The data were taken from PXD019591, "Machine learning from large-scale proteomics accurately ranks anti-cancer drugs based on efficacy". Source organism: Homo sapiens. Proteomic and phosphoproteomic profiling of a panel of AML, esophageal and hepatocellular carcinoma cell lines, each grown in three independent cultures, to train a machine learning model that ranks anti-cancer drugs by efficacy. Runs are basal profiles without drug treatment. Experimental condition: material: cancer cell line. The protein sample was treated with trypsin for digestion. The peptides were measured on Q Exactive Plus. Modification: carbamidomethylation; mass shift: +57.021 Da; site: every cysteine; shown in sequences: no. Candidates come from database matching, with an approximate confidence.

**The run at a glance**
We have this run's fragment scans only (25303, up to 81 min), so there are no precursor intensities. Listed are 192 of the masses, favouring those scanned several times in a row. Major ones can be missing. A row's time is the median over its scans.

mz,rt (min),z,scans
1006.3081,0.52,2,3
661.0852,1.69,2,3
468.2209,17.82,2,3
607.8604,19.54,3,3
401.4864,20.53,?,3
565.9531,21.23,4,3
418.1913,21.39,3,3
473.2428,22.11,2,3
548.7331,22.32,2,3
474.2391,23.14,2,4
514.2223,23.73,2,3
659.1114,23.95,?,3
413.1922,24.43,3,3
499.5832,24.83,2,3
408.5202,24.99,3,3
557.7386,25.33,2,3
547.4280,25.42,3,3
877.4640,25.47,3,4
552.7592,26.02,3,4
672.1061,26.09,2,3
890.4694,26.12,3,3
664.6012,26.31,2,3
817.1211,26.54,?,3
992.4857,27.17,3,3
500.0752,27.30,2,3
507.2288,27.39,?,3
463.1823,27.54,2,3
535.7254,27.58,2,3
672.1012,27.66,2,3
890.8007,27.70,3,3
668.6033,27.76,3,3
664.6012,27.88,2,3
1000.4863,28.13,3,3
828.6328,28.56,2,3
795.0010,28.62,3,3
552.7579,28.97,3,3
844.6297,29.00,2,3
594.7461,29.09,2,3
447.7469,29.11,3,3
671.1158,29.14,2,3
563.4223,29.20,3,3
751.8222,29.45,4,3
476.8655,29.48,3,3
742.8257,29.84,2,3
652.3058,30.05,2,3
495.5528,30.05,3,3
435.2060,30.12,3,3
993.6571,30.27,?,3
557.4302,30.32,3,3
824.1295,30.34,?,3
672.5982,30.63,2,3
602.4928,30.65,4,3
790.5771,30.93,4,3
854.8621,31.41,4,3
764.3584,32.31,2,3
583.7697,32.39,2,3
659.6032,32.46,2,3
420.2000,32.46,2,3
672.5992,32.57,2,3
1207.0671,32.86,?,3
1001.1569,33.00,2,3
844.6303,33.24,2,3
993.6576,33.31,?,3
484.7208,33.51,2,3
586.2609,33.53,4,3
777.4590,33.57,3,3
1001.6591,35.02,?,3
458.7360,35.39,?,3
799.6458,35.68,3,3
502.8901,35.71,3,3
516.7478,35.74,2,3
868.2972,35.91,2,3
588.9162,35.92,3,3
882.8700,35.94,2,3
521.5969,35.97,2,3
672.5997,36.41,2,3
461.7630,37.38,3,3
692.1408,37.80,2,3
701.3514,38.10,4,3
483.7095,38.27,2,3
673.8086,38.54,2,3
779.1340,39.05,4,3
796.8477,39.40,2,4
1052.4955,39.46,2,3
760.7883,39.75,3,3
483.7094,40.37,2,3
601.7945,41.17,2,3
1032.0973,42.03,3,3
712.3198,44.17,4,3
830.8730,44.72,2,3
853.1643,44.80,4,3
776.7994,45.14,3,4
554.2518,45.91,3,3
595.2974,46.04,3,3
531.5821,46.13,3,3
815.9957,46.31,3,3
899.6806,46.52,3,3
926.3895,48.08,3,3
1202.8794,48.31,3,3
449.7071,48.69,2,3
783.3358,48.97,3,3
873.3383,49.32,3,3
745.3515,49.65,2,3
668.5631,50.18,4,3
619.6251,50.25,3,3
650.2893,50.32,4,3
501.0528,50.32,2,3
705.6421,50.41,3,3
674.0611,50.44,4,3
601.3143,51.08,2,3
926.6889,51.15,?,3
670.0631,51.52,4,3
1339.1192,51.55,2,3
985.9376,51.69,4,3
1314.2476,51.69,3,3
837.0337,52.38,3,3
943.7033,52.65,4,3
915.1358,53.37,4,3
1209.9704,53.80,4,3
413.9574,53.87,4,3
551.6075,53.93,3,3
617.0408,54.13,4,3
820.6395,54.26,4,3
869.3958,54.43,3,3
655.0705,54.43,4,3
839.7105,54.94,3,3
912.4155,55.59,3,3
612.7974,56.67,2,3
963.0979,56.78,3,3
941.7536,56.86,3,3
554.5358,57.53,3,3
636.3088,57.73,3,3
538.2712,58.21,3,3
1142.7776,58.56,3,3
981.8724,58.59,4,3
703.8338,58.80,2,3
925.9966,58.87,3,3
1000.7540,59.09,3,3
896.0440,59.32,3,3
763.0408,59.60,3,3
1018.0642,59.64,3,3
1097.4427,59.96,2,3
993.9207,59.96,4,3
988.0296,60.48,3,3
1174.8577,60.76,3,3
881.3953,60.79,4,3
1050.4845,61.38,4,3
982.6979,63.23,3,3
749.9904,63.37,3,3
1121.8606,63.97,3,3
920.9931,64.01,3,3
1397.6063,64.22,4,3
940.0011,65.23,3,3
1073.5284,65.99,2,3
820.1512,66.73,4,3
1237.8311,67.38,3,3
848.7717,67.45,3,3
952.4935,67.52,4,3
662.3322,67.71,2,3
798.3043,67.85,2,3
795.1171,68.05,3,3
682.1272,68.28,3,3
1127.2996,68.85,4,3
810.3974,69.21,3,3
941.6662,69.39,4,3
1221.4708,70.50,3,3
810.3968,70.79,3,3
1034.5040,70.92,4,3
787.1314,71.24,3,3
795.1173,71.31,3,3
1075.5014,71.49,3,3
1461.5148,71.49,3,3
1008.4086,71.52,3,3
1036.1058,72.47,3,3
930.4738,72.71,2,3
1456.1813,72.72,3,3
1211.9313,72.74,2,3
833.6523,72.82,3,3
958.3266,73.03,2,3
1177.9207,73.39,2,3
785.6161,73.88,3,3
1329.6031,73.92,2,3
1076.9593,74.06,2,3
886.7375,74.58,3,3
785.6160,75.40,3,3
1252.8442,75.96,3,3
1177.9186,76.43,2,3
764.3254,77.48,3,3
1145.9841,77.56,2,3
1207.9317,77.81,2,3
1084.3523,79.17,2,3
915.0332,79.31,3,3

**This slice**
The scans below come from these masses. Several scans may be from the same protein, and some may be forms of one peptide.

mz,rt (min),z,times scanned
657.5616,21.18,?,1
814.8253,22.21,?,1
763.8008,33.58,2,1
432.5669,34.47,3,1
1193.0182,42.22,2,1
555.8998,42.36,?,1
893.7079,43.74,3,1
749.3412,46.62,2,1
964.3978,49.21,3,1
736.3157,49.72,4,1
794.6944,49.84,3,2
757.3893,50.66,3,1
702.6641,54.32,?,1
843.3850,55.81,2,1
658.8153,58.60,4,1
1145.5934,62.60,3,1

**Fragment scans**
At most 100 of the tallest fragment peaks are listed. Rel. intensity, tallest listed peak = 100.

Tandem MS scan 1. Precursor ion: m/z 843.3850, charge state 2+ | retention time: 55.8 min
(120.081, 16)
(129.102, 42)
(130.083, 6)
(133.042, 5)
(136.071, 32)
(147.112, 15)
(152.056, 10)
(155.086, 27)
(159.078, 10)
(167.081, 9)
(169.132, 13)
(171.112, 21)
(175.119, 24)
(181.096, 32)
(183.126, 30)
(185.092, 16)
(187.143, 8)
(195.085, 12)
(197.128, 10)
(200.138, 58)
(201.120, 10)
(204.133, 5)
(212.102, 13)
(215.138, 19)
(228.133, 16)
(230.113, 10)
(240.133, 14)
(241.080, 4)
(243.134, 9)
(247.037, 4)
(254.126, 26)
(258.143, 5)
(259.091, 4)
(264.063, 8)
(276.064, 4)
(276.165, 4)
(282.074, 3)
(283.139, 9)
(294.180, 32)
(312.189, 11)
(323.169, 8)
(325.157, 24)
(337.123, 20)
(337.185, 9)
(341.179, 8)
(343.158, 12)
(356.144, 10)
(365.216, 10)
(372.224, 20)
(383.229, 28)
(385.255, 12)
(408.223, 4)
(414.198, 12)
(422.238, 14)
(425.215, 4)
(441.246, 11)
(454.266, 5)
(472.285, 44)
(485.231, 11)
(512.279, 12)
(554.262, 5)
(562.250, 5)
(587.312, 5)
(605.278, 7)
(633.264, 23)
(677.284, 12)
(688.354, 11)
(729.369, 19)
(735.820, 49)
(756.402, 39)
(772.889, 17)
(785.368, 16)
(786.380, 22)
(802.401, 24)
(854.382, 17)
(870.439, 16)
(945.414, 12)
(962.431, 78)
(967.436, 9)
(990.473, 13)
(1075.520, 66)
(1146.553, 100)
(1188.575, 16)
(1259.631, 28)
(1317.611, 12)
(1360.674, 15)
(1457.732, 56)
Top candidate: no reliable match

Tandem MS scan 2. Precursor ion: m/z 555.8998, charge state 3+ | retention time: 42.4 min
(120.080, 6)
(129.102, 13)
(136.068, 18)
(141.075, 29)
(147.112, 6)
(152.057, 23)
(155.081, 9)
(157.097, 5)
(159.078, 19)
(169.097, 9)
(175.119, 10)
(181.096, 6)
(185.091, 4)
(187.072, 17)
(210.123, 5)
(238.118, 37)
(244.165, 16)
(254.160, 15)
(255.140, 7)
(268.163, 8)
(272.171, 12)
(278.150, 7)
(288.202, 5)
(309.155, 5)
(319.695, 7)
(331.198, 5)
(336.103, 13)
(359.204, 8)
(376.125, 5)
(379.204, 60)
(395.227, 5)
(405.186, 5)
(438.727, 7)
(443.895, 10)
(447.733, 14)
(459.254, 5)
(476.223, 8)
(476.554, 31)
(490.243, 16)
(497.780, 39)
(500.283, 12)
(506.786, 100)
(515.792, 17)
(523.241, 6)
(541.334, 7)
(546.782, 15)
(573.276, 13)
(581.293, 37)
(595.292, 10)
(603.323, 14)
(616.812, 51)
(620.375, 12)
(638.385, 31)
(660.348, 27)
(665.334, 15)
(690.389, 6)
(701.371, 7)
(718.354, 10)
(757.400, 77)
Top candidate: S(+79.97)APAS(+79.97)PTHPGLMSPR
Probability correct: 0.99
Fragment assignments: 155.081 (PG internal); 157.097 (SP-CO internal); 169.097 (AP internal); 175.119 (y1); 185.091 (SP internal); 238.118 (b3-H3PO4); 254.160 (y2-H2O); 268.163 (PGL internal); 272.171 (y2); 309.155 (b4-H3PO4); 359.204 (y3); 379.204 (y7++); 438.727 (y8-H2O++); 447.733 (y8++); 476.554 (y13+++); 490.243 (y4); 523.241 (p-H3PO4+++); 546.782 (y10++); 581.293 (y11-H3PO4++); 603.323 (y5); 616.812 (y12-H3PO4++); 660.348 (y6); 665.334 (y13-H3PO4++); 757.400 (y7)

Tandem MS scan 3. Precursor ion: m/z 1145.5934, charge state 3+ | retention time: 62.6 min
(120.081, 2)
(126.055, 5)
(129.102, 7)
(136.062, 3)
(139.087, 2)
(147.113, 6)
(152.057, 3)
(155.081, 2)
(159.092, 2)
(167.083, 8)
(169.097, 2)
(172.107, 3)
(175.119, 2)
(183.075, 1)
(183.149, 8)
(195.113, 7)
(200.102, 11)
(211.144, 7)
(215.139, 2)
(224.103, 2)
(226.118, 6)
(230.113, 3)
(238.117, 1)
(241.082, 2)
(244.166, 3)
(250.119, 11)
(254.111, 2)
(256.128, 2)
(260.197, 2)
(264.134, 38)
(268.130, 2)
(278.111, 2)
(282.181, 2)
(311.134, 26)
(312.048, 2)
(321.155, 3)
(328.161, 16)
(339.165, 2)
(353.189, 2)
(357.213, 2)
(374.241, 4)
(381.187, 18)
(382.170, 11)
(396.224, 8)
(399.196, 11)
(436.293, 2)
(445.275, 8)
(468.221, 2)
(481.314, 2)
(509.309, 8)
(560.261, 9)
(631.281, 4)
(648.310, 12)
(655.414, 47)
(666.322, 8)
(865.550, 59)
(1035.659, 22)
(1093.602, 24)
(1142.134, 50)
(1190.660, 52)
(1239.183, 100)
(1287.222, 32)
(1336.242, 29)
Top candidate: QAQAPTS(+79.97)PPPPPPPLKAEQEEEGLPLPLANIK
Probability correct: 0.85
Could also be: QAQAPT(+79.97)SPPPPPPPLKAEQEEEGLPLPLANIK (prob. 0.05)
Fragment assignments (top candidate): 129.102 (y1-H2O); 147.113 (y1); 169.097 (AP internal); 172.107 (a2); 183.075 (b2-NH3); 183.149 (PL-CO internal); 195.113 (PP internal); 200.102 (b2); 211.144 (PL internal); 260.197 (y2); 282.181 (PLA internal); 311.134 (b3-NH3); 328.161 (b3); 357.213 (y3-NH3); 374.241 (y3); 381.187 (b4-H2O); 382.170 (b4-NH3); 396.224 (PLAN internal); 399.196 (b4); 436.293 (PPLK internal); 445.275 (y4); 481.314 (y9-NH3++); 509.309 (PLANI internal); 655.414 (y6); 666.322 (b7-H3PO4); 865.550 (y8); 1035.659 (y10); 1093.602 (y20++); 1142.134 (y21++); 1190.660 (y22++); 1239.183 (y23++); 1336.242 (y25++)

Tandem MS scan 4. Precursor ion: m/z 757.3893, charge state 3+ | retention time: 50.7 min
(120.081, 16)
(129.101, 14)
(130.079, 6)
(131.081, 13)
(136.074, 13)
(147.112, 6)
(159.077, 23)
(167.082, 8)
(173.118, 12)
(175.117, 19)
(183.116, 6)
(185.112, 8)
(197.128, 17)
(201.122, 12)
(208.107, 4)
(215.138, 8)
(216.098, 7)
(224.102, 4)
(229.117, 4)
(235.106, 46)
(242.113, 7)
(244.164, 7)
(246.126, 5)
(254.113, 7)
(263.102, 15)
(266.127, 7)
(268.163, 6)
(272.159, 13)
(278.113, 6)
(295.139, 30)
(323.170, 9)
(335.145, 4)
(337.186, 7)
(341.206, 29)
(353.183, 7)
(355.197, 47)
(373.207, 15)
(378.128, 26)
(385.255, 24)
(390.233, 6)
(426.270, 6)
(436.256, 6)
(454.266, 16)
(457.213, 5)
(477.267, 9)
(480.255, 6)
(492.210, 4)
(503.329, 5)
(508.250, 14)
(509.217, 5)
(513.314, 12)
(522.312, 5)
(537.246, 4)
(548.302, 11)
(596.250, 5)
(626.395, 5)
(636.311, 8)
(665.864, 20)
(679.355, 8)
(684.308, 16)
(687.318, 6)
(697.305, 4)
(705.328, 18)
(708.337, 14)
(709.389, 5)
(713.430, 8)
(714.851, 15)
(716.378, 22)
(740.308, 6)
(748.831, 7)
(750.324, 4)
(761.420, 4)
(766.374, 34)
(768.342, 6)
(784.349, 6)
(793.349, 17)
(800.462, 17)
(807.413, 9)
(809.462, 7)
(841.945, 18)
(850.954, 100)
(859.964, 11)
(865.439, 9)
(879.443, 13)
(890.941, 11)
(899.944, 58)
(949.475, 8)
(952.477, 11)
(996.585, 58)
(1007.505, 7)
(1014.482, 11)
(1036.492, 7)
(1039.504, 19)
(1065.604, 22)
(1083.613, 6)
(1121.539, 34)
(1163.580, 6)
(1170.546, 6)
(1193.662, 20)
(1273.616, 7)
Top candidate: not identified

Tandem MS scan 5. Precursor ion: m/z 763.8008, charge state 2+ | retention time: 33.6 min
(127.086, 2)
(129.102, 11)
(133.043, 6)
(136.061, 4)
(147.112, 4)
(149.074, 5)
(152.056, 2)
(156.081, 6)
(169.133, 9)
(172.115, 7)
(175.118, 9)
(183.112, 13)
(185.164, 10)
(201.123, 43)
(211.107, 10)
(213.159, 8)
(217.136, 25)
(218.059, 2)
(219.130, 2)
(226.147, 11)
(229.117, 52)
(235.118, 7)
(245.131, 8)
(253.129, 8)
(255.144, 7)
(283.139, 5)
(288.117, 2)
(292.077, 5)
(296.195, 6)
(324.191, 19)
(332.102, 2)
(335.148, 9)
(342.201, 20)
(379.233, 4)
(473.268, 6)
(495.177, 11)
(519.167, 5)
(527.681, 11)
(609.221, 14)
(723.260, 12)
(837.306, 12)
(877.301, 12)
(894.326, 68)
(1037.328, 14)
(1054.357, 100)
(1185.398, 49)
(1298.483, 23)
Top candidate: EVLMCGNNNCCR
Probability correct: 0.99
Fragment assignments: 133.043 (imm. C(cam)); 175.118 (y1); 185.164 (VL-CO internal); 201.123 (a2); 211.107 (b2-H2O); 213.159 (VL internal); 217.136 (LM-CO internal); 218.059 (CG internal); 229.117 (b2); 245.131 (LM internal); 292.077 (MC internal); 324.191 (b3-H2O); 332.102 (CGN internal); 335.148 (y2); 342.201 (b3); 495.177 (y3); 519.167 (y8-NH3++); 527.681 (y8++); 609.221 (y4); 723.260 (y5); 837.306 (y6); 877.301 (y7-NH3); 894.326 (y7); 1037.328 (y8-NH3); 1054.357 (y8); 1185.398 (y9); 1298.483 (y10)

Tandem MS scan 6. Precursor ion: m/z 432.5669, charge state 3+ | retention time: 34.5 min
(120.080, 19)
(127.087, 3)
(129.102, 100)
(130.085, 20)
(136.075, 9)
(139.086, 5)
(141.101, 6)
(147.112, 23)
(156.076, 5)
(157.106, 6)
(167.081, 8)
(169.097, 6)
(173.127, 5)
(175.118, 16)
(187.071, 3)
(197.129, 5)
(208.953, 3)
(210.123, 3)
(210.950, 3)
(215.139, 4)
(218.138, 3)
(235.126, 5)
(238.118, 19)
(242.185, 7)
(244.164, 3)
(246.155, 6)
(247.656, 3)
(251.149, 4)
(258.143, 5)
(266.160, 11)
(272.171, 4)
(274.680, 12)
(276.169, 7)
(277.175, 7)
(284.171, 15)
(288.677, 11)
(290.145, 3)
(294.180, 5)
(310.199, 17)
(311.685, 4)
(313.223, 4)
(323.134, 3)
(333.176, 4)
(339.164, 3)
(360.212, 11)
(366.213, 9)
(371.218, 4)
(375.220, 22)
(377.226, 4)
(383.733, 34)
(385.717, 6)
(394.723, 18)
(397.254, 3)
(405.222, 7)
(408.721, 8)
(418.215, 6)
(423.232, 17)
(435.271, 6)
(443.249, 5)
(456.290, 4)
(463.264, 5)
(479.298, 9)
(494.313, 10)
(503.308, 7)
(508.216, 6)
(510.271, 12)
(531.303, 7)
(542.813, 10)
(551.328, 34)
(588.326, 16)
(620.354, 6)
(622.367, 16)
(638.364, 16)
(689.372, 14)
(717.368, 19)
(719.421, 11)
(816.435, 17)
Top candidate: LKAPS(+79.97)PAGPLHK
Probability correct: 0.99
Fragment assignments: 129.102 (y1-H2O); 130.085 (y1-NH3); 147.112 (y1); 197.129 (b4-NH3++); 242.185 (b2); 247.656 (y4++); 266.160 (y2-H2O); 276.169 (y5++); 284.171 (y2); 288.677 (b6-H3PO4++); 311.685 (y6++); 313.223 (b3); 360.212 (y7++); 394.723 (y8-H3PO4++); 397.254 (y3); 405.222 (GPLH internal); 443.249 (y9-H3PO4++); 479.298 (b5-H3PO4); 494.313 (y4); 542.813 (y11-H3PO4++); 551.328 (y5); 622.367 (y6); 719.421 (y7)

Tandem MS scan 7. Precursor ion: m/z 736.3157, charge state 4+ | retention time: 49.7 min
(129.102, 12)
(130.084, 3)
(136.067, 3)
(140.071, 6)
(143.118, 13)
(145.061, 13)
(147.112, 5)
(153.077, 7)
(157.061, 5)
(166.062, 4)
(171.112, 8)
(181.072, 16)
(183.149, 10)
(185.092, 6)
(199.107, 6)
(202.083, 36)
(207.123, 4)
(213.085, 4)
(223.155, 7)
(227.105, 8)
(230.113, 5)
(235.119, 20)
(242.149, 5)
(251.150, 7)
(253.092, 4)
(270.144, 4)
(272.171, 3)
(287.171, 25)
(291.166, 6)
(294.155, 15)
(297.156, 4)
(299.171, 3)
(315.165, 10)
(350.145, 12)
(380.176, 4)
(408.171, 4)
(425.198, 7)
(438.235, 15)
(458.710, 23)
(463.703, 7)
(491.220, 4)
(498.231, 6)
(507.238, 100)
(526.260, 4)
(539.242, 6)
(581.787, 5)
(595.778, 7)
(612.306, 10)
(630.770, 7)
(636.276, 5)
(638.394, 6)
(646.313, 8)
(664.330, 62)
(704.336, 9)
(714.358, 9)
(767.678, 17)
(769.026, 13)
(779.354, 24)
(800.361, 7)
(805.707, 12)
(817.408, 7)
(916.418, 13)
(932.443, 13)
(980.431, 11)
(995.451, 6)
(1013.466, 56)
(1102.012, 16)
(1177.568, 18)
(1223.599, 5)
Top candidate: SGGLQT(+79.97)PECLSREGS(+79.97)PIPHDPEFGSK
Probability correct: 0.65
Could also be: SGGLQT(+79.97)PECLS(+79.97)REGSPIPHDPEFGSK (prob. 0.10); SGGLQTPECLS(+79.97)REGS(+79.97)PIPHDPEFGSK (prob. 0.10)
Fragment assignments (top candidate): 129.102 (y1-H2O); 130.084 (y1-NH3); 143.118 (GL-CO internal); 145.061 (b2); 147.112 (y1); 171.112 (GL internal); 185.092 (DP-CO internal); 199.107 (PE-CO internal); 202.083 (b3); 207.123 (PH-CO internal); 213.085 (DP internal); 227.105 (PE internal); 235.119 (PH internal); 242.149 (LQ internal); 253.092 (HD internal); 287.171 (a4); 291.166 (y3); 297.156 (b4-H2O); 299.171 (GLQ internal); 315.165 (b4); 350.145 (PHD internal); 438.235 (y4); 458.710 (y8++); 498.231 (y9-H2O++); 507.238 (y9++); 526.260 (b6-H3PO4); 612.306 (y11++); 646.313 (y6-H2O); 664.330 (y6); 779.354 (y7); 916.418 (y8); 995.451 (y9-H2O); 1013.466 (y9); 1223.599 (y11)

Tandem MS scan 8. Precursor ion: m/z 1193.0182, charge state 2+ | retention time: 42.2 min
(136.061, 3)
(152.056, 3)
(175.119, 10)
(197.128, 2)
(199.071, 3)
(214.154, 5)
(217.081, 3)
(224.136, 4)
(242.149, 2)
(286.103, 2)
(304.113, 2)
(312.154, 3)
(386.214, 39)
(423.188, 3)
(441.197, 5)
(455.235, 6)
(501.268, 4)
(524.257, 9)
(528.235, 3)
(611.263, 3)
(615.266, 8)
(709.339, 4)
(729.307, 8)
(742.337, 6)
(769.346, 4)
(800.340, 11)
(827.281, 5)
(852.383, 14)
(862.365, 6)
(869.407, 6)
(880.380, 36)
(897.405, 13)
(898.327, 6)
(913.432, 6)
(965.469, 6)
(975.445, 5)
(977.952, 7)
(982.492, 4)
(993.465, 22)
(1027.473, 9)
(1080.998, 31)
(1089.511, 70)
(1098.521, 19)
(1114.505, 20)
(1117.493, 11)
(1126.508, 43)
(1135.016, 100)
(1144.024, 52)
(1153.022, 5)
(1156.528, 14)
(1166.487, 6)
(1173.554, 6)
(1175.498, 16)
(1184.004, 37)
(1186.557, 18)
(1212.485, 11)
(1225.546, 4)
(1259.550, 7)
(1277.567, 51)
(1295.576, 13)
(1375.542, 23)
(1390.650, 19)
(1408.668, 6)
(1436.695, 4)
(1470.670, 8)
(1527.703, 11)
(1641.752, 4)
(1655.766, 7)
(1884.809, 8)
Top candidate: QISESTNHIYSNLANCS(+79.97)PNR
Probability correct: 0.99
Fragment assignments: 175.119 (y1); 199.071 (SE-H2O internal); 214.154 (a2); 217.081 (SE internal); 224.136 (b2-H2O); 242.149 (b2); 286.103 (SES-H2O internal); 304.113 (SES internal); 312.154 (b3-NH3); 386.214 (y3); 441.197 (b4-NH3); 455.235 (y4-H3PO4); 528.235 (b5-NH3); 615.266 (y5-H3PO4); 729.307 (y6-H3PO4); 742.337 (b7-H2O); 800.340 (y7-H3PO4); 827.281 (y6); 869.407 (a8); 880.380 (b8-NH3); 897.405 (b8); 898.327 (y7); 913.432 (y8-H3PO4); 993.465 (b9-NH3); 1027.473 (y9-H3PO4); 1114.505 (y10-H3PO4); 1144.024 (p-H3PO4++); 1156.528 (b10-NH3); 1173.554 (b10); 1184.004 (p-H2O++); 1212.485 (y10); 1277.567 (y11-H3PO4); 1375.542 (y11); 1390.650 (y12-H3PO4); 1527.703 (y13-H3PO4); 1641.752 (y14-H3PO4); 1655.766 (b15-NH3)

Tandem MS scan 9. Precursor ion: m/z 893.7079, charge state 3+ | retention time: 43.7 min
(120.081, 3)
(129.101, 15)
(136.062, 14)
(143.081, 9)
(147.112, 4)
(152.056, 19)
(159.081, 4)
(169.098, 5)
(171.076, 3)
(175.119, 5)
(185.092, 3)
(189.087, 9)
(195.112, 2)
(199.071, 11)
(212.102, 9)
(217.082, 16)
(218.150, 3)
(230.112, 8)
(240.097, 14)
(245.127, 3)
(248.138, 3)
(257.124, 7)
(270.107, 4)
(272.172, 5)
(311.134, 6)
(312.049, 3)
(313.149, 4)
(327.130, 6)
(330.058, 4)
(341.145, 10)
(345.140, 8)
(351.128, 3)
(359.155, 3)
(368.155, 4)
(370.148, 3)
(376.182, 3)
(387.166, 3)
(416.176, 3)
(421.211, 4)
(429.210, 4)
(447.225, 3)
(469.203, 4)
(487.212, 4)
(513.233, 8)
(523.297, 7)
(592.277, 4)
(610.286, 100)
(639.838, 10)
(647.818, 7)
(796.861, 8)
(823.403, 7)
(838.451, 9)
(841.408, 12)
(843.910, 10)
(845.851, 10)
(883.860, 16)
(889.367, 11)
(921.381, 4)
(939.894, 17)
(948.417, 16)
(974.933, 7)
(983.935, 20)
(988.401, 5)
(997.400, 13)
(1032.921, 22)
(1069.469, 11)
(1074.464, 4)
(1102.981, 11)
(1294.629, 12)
Top candidate: AASEQQADTSGGDS(+79.97)PKDESKPPFSY
Probability correct: 0.98
Fragment assignments: 120.081 (imm. F); 143.081 (b2); 171.076 (TS-H2O internal); 189.087 (TS internal); 195.112 (PP internal); 199.071 (SE-H2O internal); 212.102 (b3-H2O); 217.082 (SE internal); 230.112 (b3); 245.127 (PF internal); 257.124 (QQ internal); 327.130 (SEQ-H2O internal); 341.145 (b4-H2O); 345.140 (SEQ internal); 359.155 (b4); 416.176 (y3); 429.210 (PPFS internal); 469.203 (b5-H2O); 487.212 (b5); 513.233 (y4); 592.277 (y5-H2O); 610.286 (y5); 647.818 (y11++); 796.861 (y15-H3PO4++); 845.851 (y15++); 889.367 (y16++); 939.894 (y17++); 948.417 (y18-H3PO4++); 983.935 (y19-H3PO4++); 988.401 (y18-H2O++); 997.400 (y18++); 1032.921 (y19++); 1294.629 (y11)

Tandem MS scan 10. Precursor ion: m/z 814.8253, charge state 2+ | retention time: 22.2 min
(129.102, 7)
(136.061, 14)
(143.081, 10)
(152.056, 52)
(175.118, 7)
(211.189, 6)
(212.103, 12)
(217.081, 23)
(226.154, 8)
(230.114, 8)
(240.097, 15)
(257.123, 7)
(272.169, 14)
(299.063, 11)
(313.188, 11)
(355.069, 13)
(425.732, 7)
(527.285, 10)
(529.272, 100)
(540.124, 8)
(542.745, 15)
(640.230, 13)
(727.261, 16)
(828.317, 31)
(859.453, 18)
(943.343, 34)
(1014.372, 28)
Top candidate: AASEQQADTSGGDS(+79.97)PK
Probability correct: 0.99
Fragment assignments: 129.102 (y1-H2O); 143.081 (b2); 212.103 (b3-H2O); 226.154 (y2-H2O); 230.114 (b3); 313.188 (y3-H3PO4); 640.230 (y6); 727.261 (y7); 828.317 (y8); 943.343 (y9); 1014.372 (y10)

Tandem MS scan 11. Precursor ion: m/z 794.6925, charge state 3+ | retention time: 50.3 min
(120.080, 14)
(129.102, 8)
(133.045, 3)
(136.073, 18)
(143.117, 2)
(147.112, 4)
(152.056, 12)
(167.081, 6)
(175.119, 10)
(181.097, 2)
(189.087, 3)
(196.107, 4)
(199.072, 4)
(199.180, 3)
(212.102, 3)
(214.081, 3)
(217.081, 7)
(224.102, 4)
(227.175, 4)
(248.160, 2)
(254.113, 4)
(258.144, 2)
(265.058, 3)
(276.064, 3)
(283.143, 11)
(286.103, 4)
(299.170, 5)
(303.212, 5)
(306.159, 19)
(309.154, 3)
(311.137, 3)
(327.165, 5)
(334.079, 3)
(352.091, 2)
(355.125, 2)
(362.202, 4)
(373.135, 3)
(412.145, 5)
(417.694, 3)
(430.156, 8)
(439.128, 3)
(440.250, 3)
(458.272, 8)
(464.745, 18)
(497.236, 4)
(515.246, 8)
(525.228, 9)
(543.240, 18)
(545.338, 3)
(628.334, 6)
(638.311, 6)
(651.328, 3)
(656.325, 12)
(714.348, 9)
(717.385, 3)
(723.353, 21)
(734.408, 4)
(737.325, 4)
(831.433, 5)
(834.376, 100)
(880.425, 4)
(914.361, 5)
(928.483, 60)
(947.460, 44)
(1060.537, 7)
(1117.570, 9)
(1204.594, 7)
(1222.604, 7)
Top candidate: S(+79.97)PSMAQDSGASELLPNGDLEKR
Probability correct: 0.90
Fragment assignments: 167.081 (b2-H3PO4); 175.119 (y1); 254.113 (b3-H3PO4); 265.058 (b2); 303.212 (y2); 334.079 (b3-H2O); 352.091 (b3); 464.745 (y8++); 497.236 (PNGDL internal); 545.338 (y4); 717.385 (y6); 831.433 (y7); 914.361 (b10-H3PO4); 928.483 (y8)

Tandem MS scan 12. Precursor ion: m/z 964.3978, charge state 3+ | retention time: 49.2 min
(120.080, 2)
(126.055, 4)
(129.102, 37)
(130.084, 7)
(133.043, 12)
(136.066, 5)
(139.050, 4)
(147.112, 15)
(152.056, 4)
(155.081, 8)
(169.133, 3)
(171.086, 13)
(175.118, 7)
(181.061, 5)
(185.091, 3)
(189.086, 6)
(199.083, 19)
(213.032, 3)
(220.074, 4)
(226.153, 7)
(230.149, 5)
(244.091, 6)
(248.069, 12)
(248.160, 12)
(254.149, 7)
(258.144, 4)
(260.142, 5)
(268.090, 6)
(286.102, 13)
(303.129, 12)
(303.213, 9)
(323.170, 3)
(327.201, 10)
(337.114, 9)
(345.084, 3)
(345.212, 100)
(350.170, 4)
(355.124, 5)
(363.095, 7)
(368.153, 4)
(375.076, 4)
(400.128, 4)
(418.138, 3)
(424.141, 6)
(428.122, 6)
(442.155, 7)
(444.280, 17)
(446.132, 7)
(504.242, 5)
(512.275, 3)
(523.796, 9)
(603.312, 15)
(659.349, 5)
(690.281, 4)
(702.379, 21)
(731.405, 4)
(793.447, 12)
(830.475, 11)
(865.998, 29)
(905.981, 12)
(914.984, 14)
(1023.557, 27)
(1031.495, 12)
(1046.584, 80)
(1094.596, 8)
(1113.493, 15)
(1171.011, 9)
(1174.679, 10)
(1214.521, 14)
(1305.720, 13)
Top candidate: ESSCSDSTNEY(+79.97)MDMKPGVSYVVPTK
Probability correct: 0.80
Could also be: other (prob. 0.20)
Fragment assignments: 129.102 (y1-H2O); 130.084 (y1-NH3); 133.043 (imm. C(cam)); 147.112 (y1); 155.081 (PG internal); 189.086 (a2); 220.074 (SC-CO internal); 226.153 (KP internal); 230.149 (y2-H2O); 244.091 (NE internal); 248.069 (SC internal); 248.160 (y2); 254.149 (PGV internal); 260.142 (MK internal); 286.102 (b3-H2O); 303.129 (STN internal); 327.201 (y3-H2O); 345.084 (CSD-H2O internal); 345.212 (y3); 350.170 (VSY internal); 363.095 (CSD internal); 375.076 (Y(+79.97)M internal); 444.280 (y4); 446.132 (b4-H2O); 504.242 (PGVSY internal); 523.796 (y10++); 603.312 (PGVSYV internal); 793.447 (y7); 1046.584 (y10); 1113.493 (y19++); 1171.011 (y20++); 1174.679 (y11); 1214.521 (y21++); 1305.720 (y12)

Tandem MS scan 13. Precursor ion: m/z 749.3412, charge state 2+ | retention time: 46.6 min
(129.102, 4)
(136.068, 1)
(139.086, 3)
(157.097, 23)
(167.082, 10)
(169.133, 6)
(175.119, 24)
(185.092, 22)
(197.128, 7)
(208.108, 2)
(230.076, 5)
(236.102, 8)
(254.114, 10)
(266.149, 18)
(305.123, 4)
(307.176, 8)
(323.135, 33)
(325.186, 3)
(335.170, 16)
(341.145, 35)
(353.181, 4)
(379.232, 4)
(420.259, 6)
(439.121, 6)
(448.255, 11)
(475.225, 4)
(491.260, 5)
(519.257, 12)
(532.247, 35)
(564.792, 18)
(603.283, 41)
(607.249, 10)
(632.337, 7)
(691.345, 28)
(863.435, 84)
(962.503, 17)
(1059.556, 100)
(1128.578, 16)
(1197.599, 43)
Top candidate: PSSS(+79.97)PVIFAGGQDR
Probability correct: 0.98
Fragment assignments: 157.097 (a2); 167.082 (b2-H2O); 169.133 (PV-CO internal); 175.119 (y1); 185.092 (b2); 197.128 (PV internal); 254.114 (b3-H2O); 341.145 (b4-H3PO4); 439.121 (b4); 475.225 (y4); 532.247 (y5); 564.792 (y11-H3PO4++); 603.283 (y6); 863.435 (y8); 962.503 (y9); 1059.556 (y10); 1128.578 (y11-H3PO4)

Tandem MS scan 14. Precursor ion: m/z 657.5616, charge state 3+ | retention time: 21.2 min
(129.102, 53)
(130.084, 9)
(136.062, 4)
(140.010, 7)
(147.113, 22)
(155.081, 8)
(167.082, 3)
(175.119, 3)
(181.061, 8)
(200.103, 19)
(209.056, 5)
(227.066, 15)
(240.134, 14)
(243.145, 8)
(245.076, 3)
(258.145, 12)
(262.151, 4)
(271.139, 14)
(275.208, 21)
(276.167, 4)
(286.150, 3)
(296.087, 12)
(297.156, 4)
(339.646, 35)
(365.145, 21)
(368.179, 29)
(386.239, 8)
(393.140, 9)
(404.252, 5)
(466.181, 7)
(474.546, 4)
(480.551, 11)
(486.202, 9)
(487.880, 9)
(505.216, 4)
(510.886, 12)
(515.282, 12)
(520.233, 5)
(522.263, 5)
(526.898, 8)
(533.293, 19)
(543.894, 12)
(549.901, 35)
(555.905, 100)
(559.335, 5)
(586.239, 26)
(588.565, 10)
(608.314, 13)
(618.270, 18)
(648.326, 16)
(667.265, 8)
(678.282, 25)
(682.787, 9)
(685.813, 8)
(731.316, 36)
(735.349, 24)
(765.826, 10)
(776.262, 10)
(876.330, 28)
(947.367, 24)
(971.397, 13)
Top candidate: EDS(+79.97)PERCS(+79.97)DSDEEKK
Probability correct: 0.99
Fragment assignments: 129.102 (y1-H2O); 130.084 (y1-NH3); 147.113 (y1); 227.066 (b2-H2O); 245.076 (b2); 258.145 (y4-H2O++); 275.208 (y2); 368.179 (y6++); 386.239 (y3-H2O); 404.252 (y3); 515.282 (y4-H2O); 533.293 (y4); 618.270 (y10-H3PO4++); 648.326 (y5); 667.265 (y10++); 682.787 (y11-H3PO4++); 731.316 (y12-H3PO4++); 735.349 (y6); 776.262 (b6-H2O)

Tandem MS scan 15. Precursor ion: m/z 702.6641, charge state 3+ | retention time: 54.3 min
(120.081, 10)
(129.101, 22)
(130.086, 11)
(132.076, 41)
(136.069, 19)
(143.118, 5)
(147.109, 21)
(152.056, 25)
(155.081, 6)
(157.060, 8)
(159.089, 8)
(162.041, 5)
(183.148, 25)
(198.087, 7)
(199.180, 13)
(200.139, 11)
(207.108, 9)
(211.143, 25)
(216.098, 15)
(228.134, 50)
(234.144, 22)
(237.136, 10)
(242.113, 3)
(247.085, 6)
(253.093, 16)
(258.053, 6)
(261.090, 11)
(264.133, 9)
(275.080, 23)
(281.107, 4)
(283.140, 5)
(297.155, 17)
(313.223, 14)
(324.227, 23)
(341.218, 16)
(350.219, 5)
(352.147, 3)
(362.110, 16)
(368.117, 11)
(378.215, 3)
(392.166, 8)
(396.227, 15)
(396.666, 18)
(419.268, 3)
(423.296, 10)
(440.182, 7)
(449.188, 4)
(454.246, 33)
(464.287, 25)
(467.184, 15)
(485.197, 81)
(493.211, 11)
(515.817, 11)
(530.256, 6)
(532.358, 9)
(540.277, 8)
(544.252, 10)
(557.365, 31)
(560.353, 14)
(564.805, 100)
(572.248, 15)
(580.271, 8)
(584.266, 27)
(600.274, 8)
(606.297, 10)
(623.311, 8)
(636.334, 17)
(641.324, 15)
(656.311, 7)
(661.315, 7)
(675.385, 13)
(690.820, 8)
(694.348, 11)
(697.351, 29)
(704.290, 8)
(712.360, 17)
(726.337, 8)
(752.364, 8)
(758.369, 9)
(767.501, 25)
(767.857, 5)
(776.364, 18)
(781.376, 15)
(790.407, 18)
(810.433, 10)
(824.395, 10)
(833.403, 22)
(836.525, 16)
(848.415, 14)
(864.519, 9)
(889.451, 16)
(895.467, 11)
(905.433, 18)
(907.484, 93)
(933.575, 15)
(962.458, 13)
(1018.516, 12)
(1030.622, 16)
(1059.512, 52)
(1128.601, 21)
Top candidate: INS(+79.97)VGSTASSSQPLLVHDDV
Probability correct: 0.30
Could also be: INSVGSTAS(+79.97)SSQPLLVHDDV (prob. 0.20); INSVGS(+79.97)TASSSQPLLVHDDV (prob. 0.15); INSVGSTASS(+79.97)SQPLLVHDDV (prob. 0.15); other (prob. 0.20)
Fragment assignments (top candidate): 200.139 (a2); 228.134 (b2); 297.155 (b3-H3PO4); 324.227 (PLL internal); 350.219 (LVH internal); 368.117 (HDD internal); 396.227 (b4-H3PO4); 423.296 (PLLV internal); 454.246 (y8++); 467.184 (y4-H2O); 485.197 (y4); 540.277 (b6-H3PO4); 560.353 (PLLVH internal); 584.266 (y5); 641.324 (b7-H3PO4); 675.385 (PLLVHD internal); 697.351 (y6); 712.360 (b8-H3PO4); 810.433 (y7); 907.484 (y8); 1018.516 (y9-NH3)

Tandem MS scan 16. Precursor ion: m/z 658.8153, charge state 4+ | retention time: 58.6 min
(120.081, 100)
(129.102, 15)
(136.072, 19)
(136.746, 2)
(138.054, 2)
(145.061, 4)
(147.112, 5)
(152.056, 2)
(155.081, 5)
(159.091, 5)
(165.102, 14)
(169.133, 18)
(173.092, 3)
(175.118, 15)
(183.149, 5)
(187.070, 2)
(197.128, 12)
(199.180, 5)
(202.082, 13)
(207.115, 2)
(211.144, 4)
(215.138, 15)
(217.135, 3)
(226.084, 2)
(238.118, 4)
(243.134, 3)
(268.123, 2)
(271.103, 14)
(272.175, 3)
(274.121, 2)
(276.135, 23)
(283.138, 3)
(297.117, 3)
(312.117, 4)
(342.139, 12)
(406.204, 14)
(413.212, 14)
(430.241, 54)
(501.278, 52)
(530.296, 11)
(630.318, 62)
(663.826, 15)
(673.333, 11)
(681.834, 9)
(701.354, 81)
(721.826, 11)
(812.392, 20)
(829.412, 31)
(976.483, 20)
Top candidate: SNSAPLIHGLSDTS(+79.97)PVFQAEAPSAR
Probability correct: 0.35
Could also be: SNS(+79.97)APLIHGLSDTSPVFQAEAPSAR (prob. 0.30); SNSAPLIHGLS(+79.97)DTSPVFQAEAPSAR (prob. 0.15); SNSAPLIHGLSDT(+79.97)SPVFQAEAPSAR (prob. 0.05)
Fragment assignments (top candidate): 120.081 (imm. F); 169.133 (PV-CO internal); 175.118 (y1); 183.149 (PL-CO internal); 197.128 (PV internal); 202.082 (b2); 211.144 (PL internal); 271.103 (b3-H2O); 276.135 (FQ internal); 342.139 (b4-H2O); 406.204 (y8-H2O++); 413.212 (y4-NH3); 430.241 (y4); 501.278 (y5); 630.318 (y6); 681.834 (b14-H3PO4++); 701.354 (y7); 721.826 (b14-H2O++); 812.392 (y8-NH3); 829.412 (y8); 976.483 (y9)

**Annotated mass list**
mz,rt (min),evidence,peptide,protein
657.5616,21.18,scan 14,EDS(+79.97)PERCS(+79.97)DSDEEKK,CLINT1
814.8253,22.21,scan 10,AASEQQADTSGGDS(+79.97)PK,FOXK1
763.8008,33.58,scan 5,EVLMCGNNNCCR,DNMT3A
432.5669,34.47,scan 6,LKAPS(+79.97)PAGPLHK,CEBPE
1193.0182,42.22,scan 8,QISESTNHIYSNLANCS(+79.97)PNR,KIT
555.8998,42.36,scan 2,S(+79.97)APAS(+79.97)PTHPGLMSPR,FOXK1
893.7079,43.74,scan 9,AASEQQADTSGGDS(+79.97)PKDESKPPFSY,FOXK1
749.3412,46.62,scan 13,PSSS(+79.97)PVIFAGGQDR,PCBP2
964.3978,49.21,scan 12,ESSCSDSTNEY(+79.97)MDMKPGVSYVVPTK (uncertain),"KIT, if the peptide is right"
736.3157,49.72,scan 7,SGGLQT(+79.97)PECLSREGS(+79.97)PIPHDPEFGSK (site uncertain),FOXK1
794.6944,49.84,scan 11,S(+79.97)PSMAQDSGASELLPNGDLEKR,DNMT3A
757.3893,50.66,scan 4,not assigned,-
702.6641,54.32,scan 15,INS(+79.97)VGSTASSSQPLLVHDDV (only a guess),"KIT, if the peptide is right"
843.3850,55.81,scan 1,not assigned,-
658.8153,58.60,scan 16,SNSAPLIHGLSDTS(+79.97)PVFQAEAPSAR (site uncertain),PABIR1
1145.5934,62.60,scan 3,QAQAPTS(+79.97)PPPPPPPLKAEQEEEGLPLPLANIK (site uncertain),ZNF579

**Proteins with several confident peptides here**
- Scans 2, 7, 9 and 10: 4 peptides of Forkhead box protein K1 (FOXK1, P85037). These scans cover residues 286-310 and 416-456 of its 733 residues.
- Scans 5 and 11: 2 peptides of DNA (cytosine-5)-methyltransferase 3A (DNMT3A, Q9Y6K1). These scans cover residues 75-96 and 545-556 of its 912 residues.